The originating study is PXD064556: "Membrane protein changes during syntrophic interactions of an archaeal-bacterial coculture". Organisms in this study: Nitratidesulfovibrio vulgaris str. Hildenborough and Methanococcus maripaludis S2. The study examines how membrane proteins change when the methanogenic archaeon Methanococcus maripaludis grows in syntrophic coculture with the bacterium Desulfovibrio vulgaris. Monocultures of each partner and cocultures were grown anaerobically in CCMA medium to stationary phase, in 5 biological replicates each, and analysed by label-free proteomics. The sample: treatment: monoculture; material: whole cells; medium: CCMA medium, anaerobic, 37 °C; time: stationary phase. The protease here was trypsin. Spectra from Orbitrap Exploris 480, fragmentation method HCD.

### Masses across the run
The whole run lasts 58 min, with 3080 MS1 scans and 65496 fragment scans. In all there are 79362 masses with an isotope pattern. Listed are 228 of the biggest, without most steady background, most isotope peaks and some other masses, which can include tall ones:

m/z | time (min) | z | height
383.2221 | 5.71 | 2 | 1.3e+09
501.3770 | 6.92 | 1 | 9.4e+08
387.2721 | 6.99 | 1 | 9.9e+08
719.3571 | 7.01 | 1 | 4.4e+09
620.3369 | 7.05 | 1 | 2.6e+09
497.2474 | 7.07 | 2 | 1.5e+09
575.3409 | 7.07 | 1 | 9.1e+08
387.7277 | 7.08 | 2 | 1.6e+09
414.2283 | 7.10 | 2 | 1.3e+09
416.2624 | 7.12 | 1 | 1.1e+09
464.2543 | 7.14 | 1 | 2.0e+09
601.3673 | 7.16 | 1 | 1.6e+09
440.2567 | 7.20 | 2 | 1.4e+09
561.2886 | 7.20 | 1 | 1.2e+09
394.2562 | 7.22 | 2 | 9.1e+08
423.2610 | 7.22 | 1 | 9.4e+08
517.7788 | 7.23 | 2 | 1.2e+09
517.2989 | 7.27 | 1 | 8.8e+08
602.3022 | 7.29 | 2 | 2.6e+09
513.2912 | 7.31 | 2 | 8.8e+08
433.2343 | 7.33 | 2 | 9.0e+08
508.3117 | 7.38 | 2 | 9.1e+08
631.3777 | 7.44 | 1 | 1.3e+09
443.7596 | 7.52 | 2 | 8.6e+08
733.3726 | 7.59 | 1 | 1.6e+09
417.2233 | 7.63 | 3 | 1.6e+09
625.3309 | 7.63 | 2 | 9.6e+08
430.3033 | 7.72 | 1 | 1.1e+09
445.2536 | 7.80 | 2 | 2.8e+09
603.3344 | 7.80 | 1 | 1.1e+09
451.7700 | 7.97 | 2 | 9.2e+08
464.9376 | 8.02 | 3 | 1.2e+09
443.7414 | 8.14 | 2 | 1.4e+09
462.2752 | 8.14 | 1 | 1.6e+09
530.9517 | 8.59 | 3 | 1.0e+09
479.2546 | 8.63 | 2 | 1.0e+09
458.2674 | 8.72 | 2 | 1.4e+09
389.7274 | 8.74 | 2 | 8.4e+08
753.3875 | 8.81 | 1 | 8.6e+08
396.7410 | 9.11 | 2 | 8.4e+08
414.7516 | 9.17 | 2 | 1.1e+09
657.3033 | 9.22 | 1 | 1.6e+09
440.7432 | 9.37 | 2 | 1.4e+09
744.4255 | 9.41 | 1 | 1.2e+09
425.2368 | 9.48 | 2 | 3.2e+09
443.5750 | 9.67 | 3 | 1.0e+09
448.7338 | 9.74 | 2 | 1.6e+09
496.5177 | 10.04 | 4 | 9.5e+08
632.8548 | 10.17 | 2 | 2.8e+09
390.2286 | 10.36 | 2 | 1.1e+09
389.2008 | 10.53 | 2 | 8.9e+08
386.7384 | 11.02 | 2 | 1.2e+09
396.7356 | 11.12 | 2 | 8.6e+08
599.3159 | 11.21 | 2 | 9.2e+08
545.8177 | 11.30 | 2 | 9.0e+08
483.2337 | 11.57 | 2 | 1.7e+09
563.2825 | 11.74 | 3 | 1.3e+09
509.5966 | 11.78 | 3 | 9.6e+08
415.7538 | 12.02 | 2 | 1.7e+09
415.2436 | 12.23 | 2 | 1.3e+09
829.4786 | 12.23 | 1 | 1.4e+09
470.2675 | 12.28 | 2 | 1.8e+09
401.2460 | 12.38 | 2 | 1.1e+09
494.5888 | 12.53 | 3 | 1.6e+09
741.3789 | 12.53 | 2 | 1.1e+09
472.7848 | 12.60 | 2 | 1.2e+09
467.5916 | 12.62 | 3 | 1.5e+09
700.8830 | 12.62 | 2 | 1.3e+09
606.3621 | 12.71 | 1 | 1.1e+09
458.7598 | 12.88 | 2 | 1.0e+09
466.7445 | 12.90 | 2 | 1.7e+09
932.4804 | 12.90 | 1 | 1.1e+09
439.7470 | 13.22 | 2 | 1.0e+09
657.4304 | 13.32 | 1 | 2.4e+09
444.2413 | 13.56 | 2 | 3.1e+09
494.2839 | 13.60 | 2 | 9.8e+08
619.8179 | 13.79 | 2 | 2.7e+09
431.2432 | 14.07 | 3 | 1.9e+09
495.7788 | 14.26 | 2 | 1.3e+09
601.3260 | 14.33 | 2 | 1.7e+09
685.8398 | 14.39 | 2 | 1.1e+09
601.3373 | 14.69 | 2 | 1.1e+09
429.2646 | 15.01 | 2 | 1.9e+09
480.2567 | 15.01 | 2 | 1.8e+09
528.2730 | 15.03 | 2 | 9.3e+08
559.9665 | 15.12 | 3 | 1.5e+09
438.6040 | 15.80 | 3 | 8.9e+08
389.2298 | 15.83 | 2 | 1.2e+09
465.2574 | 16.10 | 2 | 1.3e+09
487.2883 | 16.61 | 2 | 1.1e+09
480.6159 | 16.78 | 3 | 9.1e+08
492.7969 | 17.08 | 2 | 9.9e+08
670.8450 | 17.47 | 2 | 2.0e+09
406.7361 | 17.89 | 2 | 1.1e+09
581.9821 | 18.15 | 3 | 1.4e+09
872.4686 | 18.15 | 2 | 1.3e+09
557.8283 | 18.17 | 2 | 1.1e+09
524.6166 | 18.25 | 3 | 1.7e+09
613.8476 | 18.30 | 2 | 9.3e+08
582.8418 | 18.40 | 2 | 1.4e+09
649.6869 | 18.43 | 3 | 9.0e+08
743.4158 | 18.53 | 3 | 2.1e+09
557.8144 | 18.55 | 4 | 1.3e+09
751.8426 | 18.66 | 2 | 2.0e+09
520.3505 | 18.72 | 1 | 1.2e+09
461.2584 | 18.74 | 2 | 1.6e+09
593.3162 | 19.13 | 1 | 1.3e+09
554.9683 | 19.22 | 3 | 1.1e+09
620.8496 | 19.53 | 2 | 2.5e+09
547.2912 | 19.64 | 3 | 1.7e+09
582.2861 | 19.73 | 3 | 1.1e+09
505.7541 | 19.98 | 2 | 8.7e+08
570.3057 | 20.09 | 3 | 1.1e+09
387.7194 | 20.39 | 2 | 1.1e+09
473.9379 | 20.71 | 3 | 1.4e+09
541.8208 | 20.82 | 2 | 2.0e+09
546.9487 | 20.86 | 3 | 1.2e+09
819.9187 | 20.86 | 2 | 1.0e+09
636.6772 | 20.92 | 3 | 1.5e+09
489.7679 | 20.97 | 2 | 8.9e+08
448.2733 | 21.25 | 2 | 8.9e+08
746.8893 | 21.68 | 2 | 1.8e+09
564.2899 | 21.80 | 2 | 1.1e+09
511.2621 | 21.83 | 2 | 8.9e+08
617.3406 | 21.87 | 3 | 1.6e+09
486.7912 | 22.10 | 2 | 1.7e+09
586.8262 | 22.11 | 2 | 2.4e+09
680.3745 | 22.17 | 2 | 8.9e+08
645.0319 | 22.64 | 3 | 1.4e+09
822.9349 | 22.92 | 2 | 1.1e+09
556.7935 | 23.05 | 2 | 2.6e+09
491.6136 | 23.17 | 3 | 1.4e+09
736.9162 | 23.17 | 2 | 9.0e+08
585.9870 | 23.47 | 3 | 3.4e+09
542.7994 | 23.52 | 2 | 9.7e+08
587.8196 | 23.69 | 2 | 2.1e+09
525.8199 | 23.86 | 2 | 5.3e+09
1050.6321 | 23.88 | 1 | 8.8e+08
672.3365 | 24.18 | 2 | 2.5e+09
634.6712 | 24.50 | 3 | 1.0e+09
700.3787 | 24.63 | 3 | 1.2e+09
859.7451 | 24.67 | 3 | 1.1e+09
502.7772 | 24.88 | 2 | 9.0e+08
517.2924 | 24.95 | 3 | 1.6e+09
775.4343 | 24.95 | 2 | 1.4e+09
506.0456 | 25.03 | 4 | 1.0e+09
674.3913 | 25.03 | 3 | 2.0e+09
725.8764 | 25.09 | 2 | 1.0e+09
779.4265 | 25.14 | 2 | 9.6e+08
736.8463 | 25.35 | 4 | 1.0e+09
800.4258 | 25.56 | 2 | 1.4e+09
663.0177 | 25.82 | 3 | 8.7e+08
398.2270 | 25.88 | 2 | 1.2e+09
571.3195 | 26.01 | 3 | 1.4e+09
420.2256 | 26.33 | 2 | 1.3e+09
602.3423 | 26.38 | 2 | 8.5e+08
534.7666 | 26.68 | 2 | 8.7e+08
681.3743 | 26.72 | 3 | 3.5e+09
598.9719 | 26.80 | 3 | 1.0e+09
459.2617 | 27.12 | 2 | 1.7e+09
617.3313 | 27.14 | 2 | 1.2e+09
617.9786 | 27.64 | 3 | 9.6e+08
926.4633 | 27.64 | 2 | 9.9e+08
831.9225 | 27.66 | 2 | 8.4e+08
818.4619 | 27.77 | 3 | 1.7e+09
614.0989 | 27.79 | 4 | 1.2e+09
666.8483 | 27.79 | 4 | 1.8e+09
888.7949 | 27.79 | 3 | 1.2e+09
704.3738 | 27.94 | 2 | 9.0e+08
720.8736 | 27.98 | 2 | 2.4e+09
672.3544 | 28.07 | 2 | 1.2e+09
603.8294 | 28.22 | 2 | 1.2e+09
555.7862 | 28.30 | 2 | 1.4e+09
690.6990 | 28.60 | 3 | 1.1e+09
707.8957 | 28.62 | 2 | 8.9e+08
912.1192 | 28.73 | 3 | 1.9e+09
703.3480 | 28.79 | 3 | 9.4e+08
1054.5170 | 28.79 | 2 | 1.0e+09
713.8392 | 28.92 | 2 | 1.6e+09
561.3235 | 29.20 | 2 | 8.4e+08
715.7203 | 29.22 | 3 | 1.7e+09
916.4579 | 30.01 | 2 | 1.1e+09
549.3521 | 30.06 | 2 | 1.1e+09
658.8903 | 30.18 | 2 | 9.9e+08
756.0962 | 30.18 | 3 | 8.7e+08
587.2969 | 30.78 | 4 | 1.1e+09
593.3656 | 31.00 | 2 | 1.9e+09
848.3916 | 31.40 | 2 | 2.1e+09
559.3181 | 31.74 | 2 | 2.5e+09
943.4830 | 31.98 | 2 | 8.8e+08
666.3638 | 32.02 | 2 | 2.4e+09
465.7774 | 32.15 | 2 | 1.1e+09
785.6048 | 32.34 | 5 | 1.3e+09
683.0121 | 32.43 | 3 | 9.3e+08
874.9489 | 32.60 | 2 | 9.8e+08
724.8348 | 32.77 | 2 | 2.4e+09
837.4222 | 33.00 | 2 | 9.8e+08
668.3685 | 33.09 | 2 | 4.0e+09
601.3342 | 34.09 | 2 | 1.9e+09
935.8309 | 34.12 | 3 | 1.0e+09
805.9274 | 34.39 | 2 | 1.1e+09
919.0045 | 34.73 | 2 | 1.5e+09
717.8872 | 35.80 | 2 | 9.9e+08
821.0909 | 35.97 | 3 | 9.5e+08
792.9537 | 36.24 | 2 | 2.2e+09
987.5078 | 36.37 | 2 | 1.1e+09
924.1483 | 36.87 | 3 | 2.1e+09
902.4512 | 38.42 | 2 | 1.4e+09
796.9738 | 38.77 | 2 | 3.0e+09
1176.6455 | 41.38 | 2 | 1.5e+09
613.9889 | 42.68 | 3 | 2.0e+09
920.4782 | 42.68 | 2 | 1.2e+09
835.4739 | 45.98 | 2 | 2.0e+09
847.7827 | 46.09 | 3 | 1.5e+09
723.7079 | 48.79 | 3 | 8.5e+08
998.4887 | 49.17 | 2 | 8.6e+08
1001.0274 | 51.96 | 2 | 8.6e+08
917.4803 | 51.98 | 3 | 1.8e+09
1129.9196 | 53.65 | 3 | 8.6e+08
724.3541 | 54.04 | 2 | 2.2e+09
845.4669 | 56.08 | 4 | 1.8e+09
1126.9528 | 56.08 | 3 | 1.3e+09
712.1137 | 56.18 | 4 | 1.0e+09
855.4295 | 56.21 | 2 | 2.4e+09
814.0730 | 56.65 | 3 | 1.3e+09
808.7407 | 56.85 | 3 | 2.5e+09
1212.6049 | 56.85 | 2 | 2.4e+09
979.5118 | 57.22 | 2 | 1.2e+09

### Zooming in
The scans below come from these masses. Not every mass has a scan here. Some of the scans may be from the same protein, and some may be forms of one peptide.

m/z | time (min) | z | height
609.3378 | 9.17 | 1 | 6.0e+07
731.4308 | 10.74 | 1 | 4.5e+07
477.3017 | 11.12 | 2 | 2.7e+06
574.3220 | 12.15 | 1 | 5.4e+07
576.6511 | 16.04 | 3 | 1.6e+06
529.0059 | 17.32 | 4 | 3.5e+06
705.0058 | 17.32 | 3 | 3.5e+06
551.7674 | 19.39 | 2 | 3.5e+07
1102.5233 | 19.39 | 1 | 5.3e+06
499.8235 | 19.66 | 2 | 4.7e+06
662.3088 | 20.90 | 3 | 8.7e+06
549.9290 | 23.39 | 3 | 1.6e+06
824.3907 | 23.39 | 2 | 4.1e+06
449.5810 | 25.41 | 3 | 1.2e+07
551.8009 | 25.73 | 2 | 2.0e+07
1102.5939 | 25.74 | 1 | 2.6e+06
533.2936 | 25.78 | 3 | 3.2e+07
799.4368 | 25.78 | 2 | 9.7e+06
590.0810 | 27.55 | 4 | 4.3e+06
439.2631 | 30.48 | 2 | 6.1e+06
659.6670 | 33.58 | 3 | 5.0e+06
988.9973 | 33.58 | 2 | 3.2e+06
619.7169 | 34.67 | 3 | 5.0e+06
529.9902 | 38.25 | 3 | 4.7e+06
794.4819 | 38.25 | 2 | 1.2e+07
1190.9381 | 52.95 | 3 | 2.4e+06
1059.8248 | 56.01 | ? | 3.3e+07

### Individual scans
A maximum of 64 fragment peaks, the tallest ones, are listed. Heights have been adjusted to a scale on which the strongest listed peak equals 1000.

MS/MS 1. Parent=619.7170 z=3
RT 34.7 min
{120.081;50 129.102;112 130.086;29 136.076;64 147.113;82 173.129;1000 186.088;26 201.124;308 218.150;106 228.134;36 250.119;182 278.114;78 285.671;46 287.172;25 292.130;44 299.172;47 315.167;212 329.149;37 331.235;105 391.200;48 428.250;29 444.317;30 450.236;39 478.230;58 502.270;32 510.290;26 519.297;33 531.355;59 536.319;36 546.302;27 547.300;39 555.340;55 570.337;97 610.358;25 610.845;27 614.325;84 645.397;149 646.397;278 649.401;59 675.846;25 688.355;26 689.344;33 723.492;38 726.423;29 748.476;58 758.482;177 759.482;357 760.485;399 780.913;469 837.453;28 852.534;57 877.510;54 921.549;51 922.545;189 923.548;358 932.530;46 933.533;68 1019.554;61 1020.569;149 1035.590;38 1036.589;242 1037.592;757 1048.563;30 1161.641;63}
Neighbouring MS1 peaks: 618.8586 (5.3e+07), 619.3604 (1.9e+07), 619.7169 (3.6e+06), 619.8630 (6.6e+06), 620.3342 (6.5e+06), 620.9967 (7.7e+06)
Peak assignments: y4 (536.32), y5 (649.40), y6 (748.48), y7 (877.51), b6 (723.49), b7 (852.53), b9²⁺ (555.34), y4-NH3 (519.30), Imm-F (120.08)
Best hit: IRNLLLEKEVLFTLR (90%)
From: tRNA-guanine(15) transglycosylase (tgtA, Q6LZL5)

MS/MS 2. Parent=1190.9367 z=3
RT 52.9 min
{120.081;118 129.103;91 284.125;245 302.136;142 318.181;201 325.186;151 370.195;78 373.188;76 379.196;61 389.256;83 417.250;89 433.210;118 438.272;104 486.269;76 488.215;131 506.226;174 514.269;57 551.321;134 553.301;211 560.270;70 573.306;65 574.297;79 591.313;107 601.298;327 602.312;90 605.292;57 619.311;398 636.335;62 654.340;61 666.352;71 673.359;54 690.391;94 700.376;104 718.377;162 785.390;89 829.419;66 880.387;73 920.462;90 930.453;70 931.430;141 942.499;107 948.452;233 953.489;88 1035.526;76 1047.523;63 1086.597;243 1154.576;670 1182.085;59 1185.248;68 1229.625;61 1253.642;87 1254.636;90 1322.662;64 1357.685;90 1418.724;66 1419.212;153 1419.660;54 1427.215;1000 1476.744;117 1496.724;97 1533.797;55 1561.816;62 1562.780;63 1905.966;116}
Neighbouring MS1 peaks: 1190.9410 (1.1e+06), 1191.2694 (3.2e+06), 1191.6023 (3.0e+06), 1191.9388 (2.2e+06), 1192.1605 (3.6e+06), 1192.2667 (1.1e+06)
Peak assignments: y4 (551.32), y5 (666.35), y6 (829.42), y7 (942.50), y9 (1154.58), y10 (1253.64), y12 (1496.72), y16 (1905.97), y16²⁺ (953.49), y24²⁺ (1427.22), y25²⁺ (1476.74), y27²⁺ (1561.82), b3 (302.14), b5 (506.23), b6 (619.31), b7 (718.38), y1-H2O (129.10), b3-H2O (284.13), b5-H2O (488.22), b6-H2O (601.30), b7-H2O (700.38), a6 (591.31), p-NH3³⁺ (1185.25), int. FGL (318.18), int. PLN (325.19), int. VFGL (417.25), int. PLNI (438.27), int. PLNID (553.30), Imm-F (120.08), y10 iso1 (1254.64)
Best hit: DSVFGLVPLNIDTMYPLAQNEVPDLYDFEKK (90%)
From: tRNA-guanine(15) transglycosylase (tgtA, Q6LZL5)

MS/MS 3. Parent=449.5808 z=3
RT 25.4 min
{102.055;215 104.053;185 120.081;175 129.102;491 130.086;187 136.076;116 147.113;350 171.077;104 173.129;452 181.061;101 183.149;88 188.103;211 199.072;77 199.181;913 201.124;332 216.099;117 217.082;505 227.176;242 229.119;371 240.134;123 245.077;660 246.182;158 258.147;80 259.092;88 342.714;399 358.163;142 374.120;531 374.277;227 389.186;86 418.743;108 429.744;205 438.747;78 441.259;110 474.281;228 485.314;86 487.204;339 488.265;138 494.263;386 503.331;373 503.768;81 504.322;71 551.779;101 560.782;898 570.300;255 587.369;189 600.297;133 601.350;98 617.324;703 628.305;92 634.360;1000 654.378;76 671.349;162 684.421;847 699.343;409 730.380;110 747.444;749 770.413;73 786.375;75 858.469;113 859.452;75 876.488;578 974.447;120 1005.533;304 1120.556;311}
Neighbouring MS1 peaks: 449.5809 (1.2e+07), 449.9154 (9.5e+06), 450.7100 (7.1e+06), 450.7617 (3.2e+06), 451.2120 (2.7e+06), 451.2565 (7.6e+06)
Peak assignments: y1 (147.11), y2 (246.18), y3 (374.28), y5 (634.36), y6 (747.44), y7 (876.49), y7²⁺ (438.75), y8 (1005.53), y9 (1120.56), y9²⁺ (560.78), y10²⁺ (617.32), b2 (227.18), y1-H2O (129.10), y1-NH3 (130.09), y4-H2O (485.31), y7-H2O (858.47), y7-H2O²⁺ (429.74), y8-H2O²⁺ (494.26), y9-H2O²⁺ (551.78), a2 (199.18), int. LD-CO (201.12), int. DE-CO (217.08), int. LD (229.12), int. EK-H2O (240.13), int. DE (245.08), int. EK (258.15), int. EE (259.09), int. LDE (358.16), int. DEE (374.12), int. MEK (389.19), int. LDEE (487.20), Imm-E (102.06), Imm-M (104.05)
Best hit: ILDEELMEKVK (99%)
From: tRNA-guanine(15) transglycosylase (tgtA, Q6LZL5)

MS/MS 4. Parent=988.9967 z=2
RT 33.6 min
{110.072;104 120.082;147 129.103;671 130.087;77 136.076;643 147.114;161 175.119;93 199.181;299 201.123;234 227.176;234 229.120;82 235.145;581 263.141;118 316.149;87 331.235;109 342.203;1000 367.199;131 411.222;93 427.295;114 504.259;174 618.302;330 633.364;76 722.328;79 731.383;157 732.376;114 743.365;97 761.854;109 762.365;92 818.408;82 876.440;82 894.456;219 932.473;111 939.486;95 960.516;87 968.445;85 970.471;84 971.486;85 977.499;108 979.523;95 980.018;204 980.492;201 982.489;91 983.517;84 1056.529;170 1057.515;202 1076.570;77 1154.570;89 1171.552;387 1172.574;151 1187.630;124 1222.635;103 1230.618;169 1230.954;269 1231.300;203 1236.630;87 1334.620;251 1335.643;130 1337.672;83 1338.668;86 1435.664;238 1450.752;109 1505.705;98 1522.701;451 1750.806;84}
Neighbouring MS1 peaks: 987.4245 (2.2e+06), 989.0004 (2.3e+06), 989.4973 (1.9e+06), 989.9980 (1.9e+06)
Peak assignments: y1 (147.11), y3 (367.20), y4 (504.26), y5 (618.30), y6 (731.38), y7 (894.46), y8 (1057.52), y9 (1171.55), y10 (1334.62), y11 (1435.66), y12 (1522.70), y12²⁺ (761.85), y14 (1750.81), b2 (227.18), b3 (342.20), y1-H2O (129.10), y1-NH3 (130.09), a2 (199.18), int. IS (201.12), int. LD (229.12), int. DIS (316.15), Imm-H (110.07), Imm-Y (136.08)
Best hit: ILDISTYNYYINHYGK (99%)
From: tRNA-guanine(15) transglycosylase (tgtA, Q6LZL5)

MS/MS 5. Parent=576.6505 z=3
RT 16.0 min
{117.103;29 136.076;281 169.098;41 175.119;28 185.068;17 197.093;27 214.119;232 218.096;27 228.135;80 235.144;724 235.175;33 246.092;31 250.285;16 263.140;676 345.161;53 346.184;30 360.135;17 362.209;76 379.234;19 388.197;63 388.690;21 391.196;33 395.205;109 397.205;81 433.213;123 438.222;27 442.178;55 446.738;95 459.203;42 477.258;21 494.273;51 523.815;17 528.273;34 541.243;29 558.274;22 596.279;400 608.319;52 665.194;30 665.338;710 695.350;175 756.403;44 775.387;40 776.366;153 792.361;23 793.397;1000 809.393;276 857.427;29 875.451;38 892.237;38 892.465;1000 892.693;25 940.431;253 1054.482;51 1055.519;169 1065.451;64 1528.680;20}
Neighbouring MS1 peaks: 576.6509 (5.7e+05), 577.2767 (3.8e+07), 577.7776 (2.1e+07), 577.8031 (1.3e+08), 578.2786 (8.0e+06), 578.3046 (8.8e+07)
Peak assignments: none made
Best hit: no peptide assigned
A peptide near this m/z would explain some peaks: VNMNVYSNGR/2 at m/z 577.28, with y1 (175.12), b2 (214.12), b3 (345.16), y3 (346.18), y4 (433.21), b4 (459.20), b5 (558.27), y5 (596.28), y6 (695.35), y7 (809.39), y8 (940.43)

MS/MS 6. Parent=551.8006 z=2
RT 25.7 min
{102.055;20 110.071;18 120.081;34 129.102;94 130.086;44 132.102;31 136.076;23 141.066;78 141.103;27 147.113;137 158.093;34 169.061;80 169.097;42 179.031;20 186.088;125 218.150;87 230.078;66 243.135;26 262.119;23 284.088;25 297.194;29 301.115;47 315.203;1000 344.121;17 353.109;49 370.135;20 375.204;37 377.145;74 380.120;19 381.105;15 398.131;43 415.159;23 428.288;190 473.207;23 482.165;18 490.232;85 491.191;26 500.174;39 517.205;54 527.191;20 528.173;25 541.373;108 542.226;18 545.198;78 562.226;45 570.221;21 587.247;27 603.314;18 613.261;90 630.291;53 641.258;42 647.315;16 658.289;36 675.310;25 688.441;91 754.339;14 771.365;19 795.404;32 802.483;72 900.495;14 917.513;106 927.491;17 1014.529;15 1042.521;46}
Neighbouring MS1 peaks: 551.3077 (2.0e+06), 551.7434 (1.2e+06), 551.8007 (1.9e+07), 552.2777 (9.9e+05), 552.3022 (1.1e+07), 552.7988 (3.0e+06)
Peak assignments: y1 (147.11), y2 (218.15), y3 (315.20), y4 (428.29), y5 (541.37), y6 (688.44), y7 (802.48), y8 (917.51), b2 (186.09), b3 (301.12), b4 (415.16), b5 (562.23), b6 (675.31), y1-H2O (129.10), y1-NH3 (130.09), y3-H2O (297.19), y9-NH3 (1014.53), b2-NH3 (169.06), b3-NH3 (284.09), b4-NH3 (398.13), b5-NH3 (545.20), b6-NH3 (658.29), b7-NH3 (771.37), a2 (158.09), a6 (647.32), int. PA-CO (141.10), int. PA (169.10), int. ND (230.08), int. NF (262.12), int. NDN (344.12), int. NFL (375.20), int. DNF (377.15), int. DNFL (490.23), int. NDNF (491.19), Imm-F (120.08)
Best hit: ANDNFLIPAK (99%)
From: tRNA-guanine(15) transglycosylase (tgtA, Q6LZL5)

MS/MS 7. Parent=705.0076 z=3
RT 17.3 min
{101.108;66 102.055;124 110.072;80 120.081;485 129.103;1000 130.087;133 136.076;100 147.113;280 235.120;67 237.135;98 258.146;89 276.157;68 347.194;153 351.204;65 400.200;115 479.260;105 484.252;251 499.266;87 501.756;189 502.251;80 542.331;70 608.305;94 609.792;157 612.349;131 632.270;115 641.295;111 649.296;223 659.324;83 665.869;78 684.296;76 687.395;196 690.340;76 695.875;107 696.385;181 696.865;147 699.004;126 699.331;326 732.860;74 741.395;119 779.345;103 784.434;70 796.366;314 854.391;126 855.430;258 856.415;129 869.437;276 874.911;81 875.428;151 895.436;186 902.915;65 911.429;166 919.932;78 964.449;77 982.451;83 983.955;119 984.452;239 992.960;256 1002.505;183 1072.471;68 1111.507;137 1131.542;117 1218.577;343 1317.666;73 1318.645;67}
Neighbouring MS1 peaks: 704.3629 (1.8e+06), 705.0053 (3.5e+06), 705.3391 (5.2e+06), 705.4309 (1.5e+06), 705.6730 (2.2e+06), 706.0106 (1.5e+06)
Peak assignments: y1 (147.11), y2 (276.16), y3 (347.19), y4 (484.25), y5 (612.35), y6 (741.40), y7 (855.43), y8 (1002.51), y8²⁺ (501.76), y9 (1131.54), y10 (1218.58), y10²⁺ (609.79), y11 (1317.67), y11²⁺ (659.32), y12²⁺ (732.86), y15²⁺ (911.43), y16²⁺ (992.96), b5 (649.30), b6 (796.37), b7 (895.44), b9 (1111.51), b16²⁺ (983.96), y1-H2O (129.10), y1-NH3 (130.09), y2-H2O (258.15), y15-NH3²⁺ (902.92), y16-NH3²⁺ (984.45), b4-H2O (502.25), b5-NH3 (632.27), b6-NH3 (779.35), b8-H2O (964.45), b14-H2O²⁺ (874.91), a1 (101.11), p-H2O³⁺ (699.00), p-NH3³⁺ (699.33), Imm-E (102.06), Imm-H (110.07), Imm-F (120.08), Imm-Y (136.08)
Best hit: KYNNEFVSEFNEKHAEK (99%)
From: tRNA-guanine(15) transglycosylase (tgtA, Q6LZL5)

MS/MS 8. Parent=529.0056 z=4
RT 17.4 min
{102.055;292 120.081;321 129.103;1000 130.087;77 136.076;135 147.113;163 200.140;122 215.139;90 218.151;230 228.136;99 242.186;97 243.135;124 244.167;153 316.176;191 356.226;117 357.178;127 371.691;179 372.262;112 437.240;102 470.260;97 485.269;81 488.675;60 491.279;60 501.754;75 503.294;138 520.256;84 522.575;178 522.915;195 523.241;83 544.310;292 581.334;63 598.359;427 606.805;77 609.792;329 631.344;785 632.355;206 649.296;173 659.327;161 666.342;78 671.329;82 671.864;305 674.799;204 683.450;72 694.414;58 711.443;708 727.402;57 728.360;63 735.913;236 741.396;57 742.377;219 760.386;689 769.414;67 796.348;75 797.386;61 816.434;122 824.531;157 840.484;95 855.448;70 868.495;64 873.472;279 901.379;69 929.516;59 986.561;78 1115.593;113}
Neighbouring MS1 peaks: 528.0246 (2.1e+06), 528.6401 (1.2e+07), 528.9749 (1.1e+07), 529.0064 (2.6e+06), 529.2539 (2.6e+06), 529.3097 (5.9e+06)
Same neutral mass as scan 7, in a different charge state and at about the same time. Shared peaks include that scan's b5, y1, y6, y7, y8²⁺, y10²⁺ and y11²⁺.
Peak assignments: y1 (147.11), y6 (741.40), y7 (855.45), y8²⁺ (501.75), y10²⁺ (609.79), y11²⁺ (659.33), y13²⁺ (797.39), b4 (520.26), b5 (649.30), y1-H2O (129.10), y1-NH3 (130.09), Imm-E (102.06), Imm-F (120.08), Imm-Y (136.08)
Best hit: KYNNEFVSEFNEKHAEK (98%)
From: tRNA-guanine(15) transglycosylase (tgtA, Q6LZL5)
Another precursor seems to contribute: IKNIEILESGDKPK/3 at m/z 528.64, with b2 (242.19), y2 (244.17), y3 (372.26), y5 (544.31), b5 (598.36), y6 (631.34), b6 (711.44), y7 (760.39), b7 (824.53), y8 (873.47), y9 (986.56), y10 (1115.59)

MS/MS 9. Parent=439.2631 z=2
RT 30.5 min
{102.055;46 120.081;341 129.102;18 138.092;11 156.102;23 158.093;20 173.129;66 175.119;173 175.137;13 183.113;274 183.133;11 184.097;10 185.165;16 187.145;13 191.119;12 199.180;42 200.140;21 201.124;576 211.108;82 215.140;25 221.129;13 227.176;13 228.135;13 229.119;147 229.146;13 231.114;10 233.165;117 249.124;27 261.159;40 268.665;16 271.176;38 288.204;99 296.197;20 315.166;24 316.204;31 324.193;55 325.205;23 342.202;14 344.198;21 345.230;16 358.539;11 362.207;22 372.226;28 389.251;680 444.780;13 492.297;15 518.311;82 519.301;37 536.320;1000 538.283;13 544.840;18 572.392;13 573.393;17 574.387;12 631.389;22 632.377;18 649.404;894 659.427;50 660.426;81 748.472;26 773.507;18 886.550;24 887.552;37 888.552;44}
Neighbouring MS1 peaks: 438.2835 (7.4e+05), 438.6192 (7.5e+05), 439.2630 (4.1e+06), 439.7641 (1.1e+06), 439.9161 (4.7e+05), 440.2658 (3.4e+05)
Relative to scan 1, this peptide measures about 979.62 Da lighter. Shared peaks include scan 1's y4, y5 and y6.
Peak assignments: y1 (175.12), y2 (288.20), y3 (389.25), y4 (536.32), y4²⁺ (268.67), y5 (649.40), y5²⁺ (325.21), y6 (748.47), b2 (229.12), b3 (342.20), y1-NH3 (158.09), y2-NH3 (271.18), y3-NH3 (372.23), y4-H2O (518.31), y5-H2O (631.39), y5-NH3 (632.38), y5-H2O²⁺ (316.20), b2-H2O (211.11), b3-H2O (324.19), a1 (102.06), a2 (201.12), int. TL-CO (187.15), int. TL (215.14), int. FT-CO (221.13), int. FT-H2O (231.11), int. LF-CO (233.17), int. FT (249.12), int. LF (261.16), int. LFT-H2O (344.20), int. LFT (362.21), Imm-F (120.08)
Best hit: EVLFTLR (99%)
From: tRNA-guanine(15) transglycosylase (tgtA, Q6LZL5)

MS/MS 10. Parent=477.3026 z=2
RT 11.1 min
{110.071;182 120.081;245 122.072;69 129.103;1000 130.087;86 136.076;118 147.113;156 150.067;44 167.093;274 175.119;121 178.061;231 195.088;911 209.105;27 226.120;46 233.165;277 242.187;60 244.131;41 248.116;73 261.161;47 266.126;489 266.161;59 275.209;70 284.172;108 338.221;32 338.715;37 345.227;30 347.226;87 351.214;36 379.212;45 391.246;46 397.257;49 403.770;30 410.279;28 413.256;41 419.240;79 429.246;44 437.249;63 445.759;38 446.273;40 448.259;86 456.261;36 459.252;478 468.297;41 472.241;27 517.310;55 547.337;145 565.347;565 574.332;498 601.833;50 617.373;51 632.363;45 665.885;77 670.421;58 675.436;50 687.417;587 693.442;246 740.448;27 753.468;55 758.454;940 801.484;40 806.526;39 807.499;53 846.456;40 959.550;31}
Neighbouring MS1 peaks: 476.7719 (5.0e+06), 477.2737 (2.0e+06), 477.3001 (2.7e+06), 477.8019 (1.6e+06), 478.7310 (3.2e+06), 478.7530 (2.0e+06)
Peak assignments: y1 (147.11), y2 (284.17), y3 (397.26), y4 (468.30), y5 (565.35), y6 (693.44), y6²⁺ (347.23), y7 (806.53), y7²⁺ (403.77), b2 (261.16), b6 (670.42), b7 (807.50), y1-H2O (129.10), y1-NH3 (130.09), y2-H2O (266.16), y6-NH3²⁺ (338.72), a2 (233.17), int. LKPA (410.28), int. PALH (419.24), Imm-H (110.07), Imm-F (120.08)
Best hit: FLKPALHK (99%)
From: Putative AAA superfamily ATPase, similar to FtsH (MMP0024, Q6M193)

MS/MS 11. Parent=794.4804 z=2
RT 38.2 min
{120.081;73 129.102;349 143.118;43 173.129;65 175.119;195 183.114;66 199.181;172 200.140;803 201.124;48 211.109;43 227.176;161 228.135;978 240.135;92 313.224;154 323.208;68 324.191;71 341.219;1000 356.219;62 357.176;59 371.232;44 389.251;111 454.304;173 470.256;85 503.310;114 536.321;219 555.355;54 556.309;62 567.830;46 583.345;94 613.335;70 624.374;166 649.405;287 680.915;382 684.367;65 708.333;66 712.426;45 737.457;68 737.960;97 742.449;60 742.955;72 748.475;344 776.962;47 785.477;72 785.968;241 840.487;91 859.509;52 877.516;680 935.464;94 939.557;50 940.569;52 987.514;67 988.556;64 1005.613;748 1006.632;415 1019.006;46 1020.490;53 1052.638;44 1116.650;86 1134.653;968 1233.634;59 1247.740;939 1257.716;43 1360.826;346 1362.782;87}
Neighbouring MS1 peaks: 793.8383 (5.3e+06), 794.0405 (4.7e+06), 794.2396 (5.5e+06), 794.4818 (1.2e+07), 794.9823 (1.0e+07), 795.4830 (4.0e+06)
Compared with scan 1, this peptide measures about 269.18 Da lighter. Shared peaks include that scan's y4, y5, y6 and y7. Moved by the same mass: scan 1's b6 to 454.30 (b4 here), b7 to 583.35 (b5 here).
Peak assignments: y1 (175.12), y3 (389.25), y4 (536.32), y5 (649.41), y6 (748.48), y7 (877.52), y8 (1005.61), y8²⁺ (503.31), y9 (1134.65), y9²⁺ (567.83), y10 (1247.74), y10²⁺ (624.37), y11 (1360.83), y11²⁺ (680.92), y12²⁺ (737.46), b2 (228.14), b3 (341.22), b4 (454.30), b5 (583.35), b7 (840.49), b8 (939.56), b9 (1052.64), y7-H2O (859.51), y9-H2O (1116.65), b2-NH3 (211.11), b3-H2O (323.21), b3-NH3 (324.19), a2 (200.14), a3 (313.22), a5 (555.36), p-H2O²⁺ (785.48), p-NH3²⁺ (785.97), int. LL-CO (199.18), int. LL (227.18), int. LLE (356.22), int. LEK (371.23), Imm-F (120.08), y12²⁺ iso1 (737.96), b8 iso1 (940.57)
Best hit: NLLLEKEVLFTLR (99%)
From: tRNA-guanine(15) transglycosylase (tgtA, Q6LZL5)

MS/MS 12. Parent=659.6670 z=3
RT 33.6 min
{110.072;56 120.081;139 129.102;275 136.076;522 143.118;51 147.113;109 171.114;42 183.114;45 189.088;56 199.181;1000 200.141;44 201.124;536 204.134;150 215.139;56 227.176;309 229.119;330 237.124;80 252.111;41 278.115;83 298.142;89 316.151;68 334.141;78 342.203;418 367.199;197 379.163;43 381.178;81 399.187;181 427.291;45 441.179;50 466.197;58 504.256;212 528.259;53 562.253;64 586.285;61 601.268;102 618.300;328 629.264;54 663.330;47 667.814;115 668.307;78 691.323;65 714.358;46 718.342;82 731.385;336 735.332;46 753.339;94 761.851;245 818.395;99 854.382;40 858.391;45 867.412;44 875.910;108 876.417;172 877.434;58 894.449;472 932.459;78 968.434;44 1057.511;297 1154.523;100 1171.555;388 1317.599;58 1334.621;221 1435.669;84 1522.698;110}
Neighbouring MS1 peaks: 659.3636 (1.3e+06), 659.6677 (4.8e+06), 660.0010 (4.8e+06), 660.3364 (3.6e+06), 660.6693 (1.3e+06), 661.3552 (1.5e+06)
The same neutral mass as scan 4, in a different charge state and at about the same time. The peaks in common include that scan's y6, y7, y8, y9, y10, y11, y12 and y12²⁺.
Peak assignments: y1 (147.11), y2 (204.13), y3 (367.20), y4 (504.26), y5 (618.30), y6 (731.39), y7 (894.45), y8 (1057.51), y9 (1171.56), y9²⁺ (586.29), y10 (1334.62), y10²⁺ (667.81), y11 (1435.67), y11²⁺ (718.34), y12 (1522.70), y12²⁺ (761.85), y13²⁺ (818.40), y14²⁺ (875.91), y15²⁺ (932.46), b2 (227.18), b3 (342.20), y1-H2O (129.10), y5-NH3 (601.27), y6-NH3 (714.36), y9-NH3 (1154.52), y10-NH3 (1317.60), y12-NH3²⁺ (753.34), a2 (199.18), int. IS-H2O (183.11), int. ST (189.09), int. IS (201.12), int. LD (229.12), int. NH (252.11), int. YN (278.12), int. DIS-H2O (298.14), int. DIS (316.15), int. TYN (379.16), int. YNY (441.18), int. STYN (466.20), int. YINH (528.26), Imm-H (110.07), Imm-Y (136.08), y14²⁺ iso1 (876.42)
Best hit: ILDISTYNYYINHYGK (99%)
From: tRNA-guanine(15) transglycosylase (tgtA, Q6LZL5)

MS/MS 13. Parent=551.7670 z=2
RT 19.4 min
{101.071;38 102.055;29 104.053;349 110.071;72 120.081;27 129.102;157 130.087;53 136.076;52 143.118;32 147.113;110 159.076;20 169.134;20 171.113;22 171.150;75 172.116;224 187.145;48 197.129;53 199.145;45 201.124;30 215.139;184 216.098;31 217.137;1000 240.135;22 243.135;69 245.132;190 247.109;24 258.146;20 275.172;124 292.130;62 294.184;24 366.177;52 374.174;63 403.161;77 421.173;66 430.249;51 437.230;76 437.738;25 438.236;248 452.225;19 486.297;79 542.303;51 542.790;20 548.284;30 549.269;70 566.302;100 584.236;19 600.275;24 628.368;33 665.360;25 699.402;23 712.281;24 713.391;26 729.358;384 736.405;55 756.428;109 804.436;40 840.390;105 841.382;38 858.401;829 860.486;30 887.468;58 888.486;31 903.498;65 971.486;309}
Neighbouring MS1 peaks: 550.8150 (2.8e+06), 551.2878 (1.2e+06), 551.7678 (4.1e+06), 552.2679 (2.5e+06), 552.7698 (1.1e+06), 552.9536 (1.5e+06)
Peak assignments: y1 (147.11), y3 (275.17), y4 (438.24), y6 (729.36), y7 (858.40), y8 (971.49), b2 (245.13), b3 (374.17), y1-H2O (129.10), y1-NH3 (130.09), y2-NH3 (201.12), y3-NH3 (258.15), y5-NH3 (549.27), y7-H2O (840.39), y7-NH3 (841.38), a2 (217.14), int. LE (243.14), int. YQ (292.13), int. EYQ-H2O (403.16), int. EYQ (421.17), int. EYQY (584.24), Imm-Q (101.07), Imm-E (102.06), Imm-M (104.05), Imm-Y (136.08)
Best hit: MLEYQYGAK (99%)
From: tRNA-guanine(15) transglycosylase (tgtA, Q6LZL5)
Another precursor seems to contribute: LTMGAAAPIEK/2 at m/z 551.30, with b2 (215.14), y4 (486.30), y6 (628.37), y7 (699.40), y8 (756.43), y9 (887.47)

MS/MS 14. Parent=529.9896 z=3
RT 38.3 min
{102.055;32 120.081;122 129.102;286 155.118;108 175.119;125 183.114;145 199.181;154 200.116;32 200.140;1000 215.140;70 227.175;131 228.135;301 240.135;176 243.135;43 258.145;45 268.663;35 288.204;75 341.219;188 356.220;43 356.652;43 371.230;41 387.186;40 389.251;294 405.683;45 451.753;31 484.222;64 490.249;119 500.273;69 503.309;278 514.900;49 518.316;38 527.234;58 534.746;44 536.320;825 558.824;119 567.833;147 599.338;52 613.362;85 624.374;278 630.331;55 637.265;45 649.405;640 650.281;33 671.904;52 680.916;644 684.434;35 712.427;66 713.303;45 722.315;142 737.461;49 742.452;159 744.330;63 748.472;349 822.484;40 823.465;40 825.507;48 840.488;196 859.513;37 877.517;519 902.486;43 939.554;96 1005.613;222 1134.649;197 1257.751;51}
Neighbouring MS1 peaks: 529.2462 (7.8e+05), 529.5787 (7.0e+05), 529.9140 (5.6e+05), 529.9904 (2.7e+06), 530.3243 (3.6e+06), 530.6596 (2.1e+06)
Same neutral mass as scan 11, in a different charge state and at about the same time. The peaks in common include that scan's y7, y8, y8²⁺, y9, y9²⁺, y10²⁺, y11²⁺ and y12²⁺.
Peak assignments: y1 (175.12), y2 (288.20), y3 (389.25), y4 (536.32), y4²⁺ (268.66), y5 (649.41), y6 (748.47), y7 (877.52), y8 (1005.61), y8²⁺ (503.31), y9 (1134.65), y9²⁺ (567.83), y10²⁺ (624.37), y11²⁺ (680.92), y12²⁺ (737.46), b2 (228.14), b3 (341.22), b6²⁺ (356.22), b7 (840.49), b8 (939.55), y7-H2O (859.51), y9-H2O²⁺ (558.82), y11-H2O²⁺ (671.90), b7-NH3 (823.47), a2 (200.14), int. LL-CO (199.18), int. TL (215.14), int. LL (227.18), int. EK-H2O (240.14), int. LE (243.14), int. EK (258.15), int. LEK (371.23), int. EKE (387.19), int. LEKE (500.27), Imm-E (102.06), Imm-F (120.08)
Best hit: NLLLEKEVLFTLR (99%)
From: tRNA-guanine(15) transglycosylase (tgtA, Q6LZL5)

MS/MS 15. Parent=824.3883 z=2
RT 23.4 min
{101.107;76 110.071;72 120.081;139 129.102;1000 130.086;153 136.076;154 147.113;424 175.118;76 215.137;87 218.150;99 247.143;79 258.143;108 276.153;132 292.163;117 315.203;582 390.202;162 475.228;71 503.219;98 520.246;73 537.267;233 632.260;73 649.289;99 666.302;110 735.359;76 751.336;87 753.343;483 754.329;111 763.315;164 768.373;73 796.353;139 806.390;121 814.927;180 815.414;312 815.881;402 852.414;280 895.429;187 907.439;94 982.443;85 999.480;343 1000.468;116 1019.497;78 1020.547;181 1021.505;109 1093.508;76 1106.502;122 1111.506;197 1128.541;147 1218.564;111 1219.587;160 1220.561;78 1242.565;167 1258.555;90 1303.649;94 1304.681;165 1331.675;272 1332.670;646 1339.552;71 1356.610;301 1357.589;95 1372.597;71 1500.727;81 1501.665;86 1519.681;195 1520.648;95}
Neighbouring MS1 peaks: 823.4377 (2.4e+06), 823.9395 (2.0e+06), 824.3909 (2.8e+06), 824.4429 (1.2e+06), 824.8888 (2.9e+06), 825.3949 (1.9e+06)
Against scan 8, the neutral mass is about 465.23 Da lighter. Shared peaks include scan 8's b4, b5 and y1.
Peak assignments: y1 (147.11), y2 (276.15), y3 (390.20), y4 (537.27), y5 (666.30), y6 (753.34), y7 (852.41), y8 (999.48), y9 (1128.54), y10 (1242.57), y11 (1356.61), y12 (1519.68), b2 (292.16), b4 (520.25), b5 (649.29), b6 (796.35), b7 (895.43), b9 (1111.51), b10 (1258.56), b11 (1372.60), b12 (1501.67), b12²⁺ (751.34), y1-H2O (129.10), y1-NH3 (130.09), y2-H2O (258.14), y8-NH3 (982.44), b4-NH3 (503.22), b5-NH3 (632.26), b9-H2O (1093.51), a1 (101.11), a6 (768.37), p-NH3²⁺ (815.88), int. FV (247.14), Imm-F (120.08), Imm-Y (136.08)
Best hit: KYNNEFVSEFNEK (99%)
From: tRNA-guanine(15) transglycosylase (tgtA, Q6LZL5)

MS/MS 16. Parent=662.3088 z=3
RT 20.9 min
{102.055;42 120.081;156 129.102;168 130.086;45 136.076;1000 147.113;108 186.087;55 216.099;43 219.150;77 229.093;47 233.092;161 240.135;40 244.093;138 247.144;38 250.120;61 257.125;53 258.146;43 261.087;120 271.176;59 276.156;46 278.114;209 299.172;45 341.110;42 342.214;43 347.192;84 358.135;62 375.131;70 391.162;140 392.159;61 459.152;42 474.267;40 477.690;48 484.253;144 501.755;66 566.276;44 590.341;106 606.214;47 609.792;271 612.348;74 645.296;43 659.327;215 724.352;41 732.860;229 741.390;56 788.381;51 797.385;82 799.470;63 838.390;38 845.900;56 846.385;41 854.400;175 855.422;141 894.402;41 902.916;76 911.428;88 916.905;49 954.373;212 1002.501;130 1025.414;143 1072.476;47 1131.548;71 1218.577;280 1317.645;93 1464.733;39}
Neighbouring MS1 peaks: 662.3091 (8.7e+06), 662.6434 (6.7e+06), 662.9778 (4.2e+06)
Against scan 8, the neutral mass is about 128.09 Da lighter. Recurring here: that scan's y1, y6, y8²⁺, y10²⁺, y11²⁺ and y13²⁺. Moved by the same mass: that scan's b4 to 392.16 (b3 here).
Peak assignments: y1 (147.11), y2 (276.16), y3 (347.19), y4 (484.25), y5 (612.35), y6 (741.39), y8 (1002.50), y8²⁺ (501.76), y9 (1131.55), y9²⁺ (566.28), y10 (1218.58), y10²⁺ (609.79), y11 (1317.65), y11²⁺ (659.33), y12²⁺ (732.86), y13²⁺ (797.39), y14²⁺ (854.40), y15²⁺ (911.43), b2 (278.11), b3 (392.16), y1-H2O (129.10), y1-NH3 (130.09), y2-H2O (258.15), y13-H2O²⁺ (788.38), y15-NH3²⁺ (902.92), b2-NH3 (261.09), b3-NH3 (375.13), b14-H2O²⁺ (846.39), a2 (250.12), int. NE-CO (216.10), int. FV-CO (219.15), int. NN (229.09), int. NE (244.09), int. FV (247.14), int. NNE (358.14), int. NEF (391.16), Imm-E (102.06), Imm-F (120.08), Imm-Y (136.08)
Best hit: YNNEFVSEFNEKHAEK (99%)
From: tRNA-guanine(15) transglycosylase (tgtA, Q6LZL5)

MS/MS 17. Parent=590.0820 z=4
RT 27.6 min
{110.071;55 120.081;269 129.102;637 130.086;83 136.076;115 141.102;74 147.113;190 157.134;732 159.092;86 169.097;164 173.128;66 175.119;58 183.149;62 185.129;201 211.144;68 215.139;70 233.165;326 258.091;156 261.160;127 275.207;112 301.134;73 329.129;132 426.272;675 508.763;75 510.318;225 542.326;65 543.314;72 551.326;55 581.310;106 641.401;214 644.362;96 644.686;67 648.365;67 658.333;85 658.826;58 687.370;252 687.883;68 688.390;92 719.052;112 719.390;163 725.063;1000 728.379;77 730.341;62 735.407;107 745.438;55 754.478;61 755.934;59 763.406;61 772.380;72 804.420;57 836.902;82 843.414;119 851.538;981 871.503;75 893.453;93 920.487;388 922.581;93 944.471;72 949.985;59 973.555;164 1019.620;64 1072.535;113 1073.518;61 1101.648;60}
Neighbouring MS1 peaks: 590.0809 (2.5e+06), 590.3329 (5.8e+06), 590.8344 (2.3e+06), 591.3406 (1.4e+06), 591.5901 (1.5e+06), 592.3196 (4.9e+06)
Peak assignments: y1 (147.11), y2 (275.21), y6 (745.44), y8 (973.56), y9 (1101.65), y9²⁺ (551.33), y16³⁺ (644.36), y17³⁺ (687.37), y18³⁺ (725.06), b2 (185.13), y1-H2O (129.10), y1-NH3 (130.09), y9-H2O²⁺ (542.33), a2 (157.13)
Best hit: AILEDRESITQKDLDEIIKK (90%)
From: Putative AAA superfamily ATPase, similar to FtsH (MMP0024, Q6M193)

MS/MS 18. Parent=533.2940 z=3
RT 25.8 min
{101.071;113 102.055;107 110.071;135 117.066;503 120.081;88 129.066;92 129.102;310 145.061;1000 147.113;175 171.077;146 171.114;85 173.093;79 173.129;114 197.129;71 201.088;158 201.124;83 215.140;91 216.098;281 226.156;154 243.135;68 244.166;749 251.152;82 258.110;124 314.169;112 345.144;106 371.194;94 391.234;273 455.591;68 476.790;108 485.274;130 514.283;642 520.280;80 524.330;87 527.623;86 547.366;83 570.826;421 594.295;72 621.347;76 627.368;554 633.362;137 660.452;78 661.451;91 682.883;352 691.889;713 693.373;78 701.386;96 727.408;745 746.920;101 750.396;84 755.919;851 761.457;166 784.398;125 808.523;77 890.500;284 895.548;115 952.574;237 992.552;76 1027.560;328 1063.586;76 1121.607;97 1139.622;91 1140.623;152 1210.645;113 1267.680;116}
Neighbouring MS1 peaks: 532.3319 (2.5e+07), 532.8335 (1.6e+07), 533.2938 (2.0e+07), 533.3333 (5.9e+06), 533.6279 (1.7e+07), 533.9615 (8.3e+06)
Peak assignments: y1 (147.11), y2 (244.17), y3 (391.23), y4 (520.28), y5 (633.36), y6 (761.46), y7 (890.50), y8 (1027.56), y8²⁺ (514.28), y9²⁺ (570.83), y10²⁺ (627.37), y11²⁺ (691.89), y12²⁺ (727.41), y12³⁺ (485.27), y13²⁺ (755.92), b2 (145.06), b3 (216.10), b4 (345.14), y1-H2O (129.10), y2-H2O (226.16), y11-H2O²⁺ (682.88), y13-H2O²⁺ (746.92), a2 (117.07), int. GA-CO (101.07), int. GA (129.07), int. AE-CO (173.09), int. AE (201.09), int. EL-CO (215.14), int. EL (243.14), int. LH (251.15), int. GAE (258.11), int. AEL (314.17), int. GAEL (371.19), Imm-E (102.06), Imm-H (110.07), Imm-F (120.08)
Best hit: SGAELLHEKLEFPK (99%)
From: tRNA-guanine(15) transglycosylase (tgtA, Q6LZL5)

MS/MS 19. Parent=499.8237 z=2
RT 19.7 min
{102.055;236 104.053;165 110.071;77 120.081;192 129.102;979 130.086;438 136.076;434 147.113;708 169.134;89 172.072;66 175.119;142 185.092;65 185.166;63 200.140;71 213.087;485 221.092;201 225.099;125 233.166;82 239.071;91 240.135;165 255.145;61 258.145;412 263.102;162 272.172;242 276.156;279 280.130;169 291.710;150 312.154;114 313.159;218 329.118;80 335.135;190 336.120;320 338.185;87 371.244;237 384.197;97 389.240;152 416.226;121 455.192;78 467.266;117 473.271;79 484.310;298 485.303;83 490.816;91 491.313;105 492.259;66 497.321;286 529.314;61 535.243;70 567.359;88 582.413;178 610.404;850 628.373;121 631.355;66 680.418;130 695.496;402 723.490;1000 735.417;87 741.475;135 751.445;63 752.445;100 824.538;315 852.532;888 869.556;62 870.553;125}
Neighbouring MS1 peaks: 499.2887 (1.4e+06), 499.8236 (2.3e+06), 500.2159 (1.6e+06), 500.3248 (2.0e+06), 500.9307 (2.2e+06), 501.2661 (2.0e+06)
Peak assignments: y1 (147.11), y2 (276.16), y3 (389.24), b4 (497.32), b5 (610.40), b6 (723.49), b7 (852.53), y1-H2O (129.10), y1-NH3 (130.09), y2-H2O (258.15), y4-H2O (484.31), y4-NH3 (485.30), a5 (582.41), a6 (695.50), a7 (824.54), p-H2O²⁺ (490.82), p-NH3²⁺ (491.31), Imm-E (102.06)
Best hit: IRNLLLEK (65%)
From: tRNA-guanine(15) transglycosylase (tgtA, Q6LZL5), if the peptide is right

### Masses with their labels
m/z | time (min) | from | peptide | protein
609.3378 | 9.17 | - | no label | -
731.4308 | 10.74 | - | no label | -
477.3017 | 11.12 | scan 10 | FLKPALHK | Putative AAA superfamily ATPase, similar to FtsH (Q6M193)
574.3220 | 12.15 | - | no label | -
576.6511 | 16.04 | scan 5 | no label | -
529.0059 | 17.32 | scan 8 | KYNNEFVSEFNEKHAEK | tgtA
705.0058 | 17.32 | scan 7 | KYNNEFVSEFNEKHAEK | tgtA
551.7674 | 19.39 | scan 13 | MLEYQYGAK | tgtA
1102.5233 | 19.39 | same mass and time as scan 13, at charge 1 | MLEYQYGAK | tgtA
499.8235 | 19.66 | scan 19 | IRNLLLEK (uncertain) | tgtA, if the peptide is right
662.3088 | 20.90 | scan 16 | YNNEFVSEFNEKHAEK | tgtA
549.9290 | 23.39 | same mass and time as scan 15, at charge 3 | KYNNEFVSEFNEK | tgtA
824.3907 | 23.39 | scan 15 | KYNNEFVSEFNEK | tgtA
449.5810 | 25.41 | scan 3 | ILDEELMEKVK | tgtA
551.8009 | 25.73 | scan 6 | ANDNFLIPAK | tgtA
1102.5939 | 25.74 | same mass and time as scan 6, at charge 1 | ANDNFLIPAK | tgtA
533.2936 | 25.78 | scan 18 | SGAELLHEKLEFPK | tgtA
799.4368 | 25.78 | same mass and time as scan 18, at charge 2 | SGAELLHEKLEFPK | tgtA
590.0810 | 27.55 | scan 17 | AILEDRESITQKDLDEIIKK | Putative AAA superfamily ATPase, similar to FtsH (Q6M193)
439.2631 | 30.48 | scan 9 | EVLFTLR | tgtA
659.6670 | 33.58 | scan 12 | ILDISTYNYYINHYGK | tgtA
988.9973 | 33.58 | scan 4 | ILDISTYNYYINHYGK | tgtA
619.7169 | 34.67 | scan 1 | IRNLLLEKEVLFTLR | tgtA
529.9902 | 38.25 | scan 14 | NLLLEKEVLFTLR | tgtA
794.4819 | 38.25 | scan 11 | NLLLEKEVLFTLR | tgtA
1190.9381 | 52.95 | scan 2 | DSVFGLVPLNIDTMYPLAQNEVPDLYDFEKK | tgtA
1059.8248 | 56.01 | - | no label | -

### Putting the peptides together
- Scans 1, 2, 3, 4, 6, 7, 8, 9, 11, 12, 13, 14, 15, 16 and 18: 12 peptides of tRNA-guanine(15) transglycosylase (tgtA, Q6LZL5). These scans cover residues 427-489, 506-525 and 535-573 of its 649 residues. Scan 19 may belong here too.
- Scans 10 and 17: 2 peptides of Putative AAA superfamily ATPase, similar to FtsH (MMP0024, Q6M193). These scans cover residues 332-359 of its 371 residues.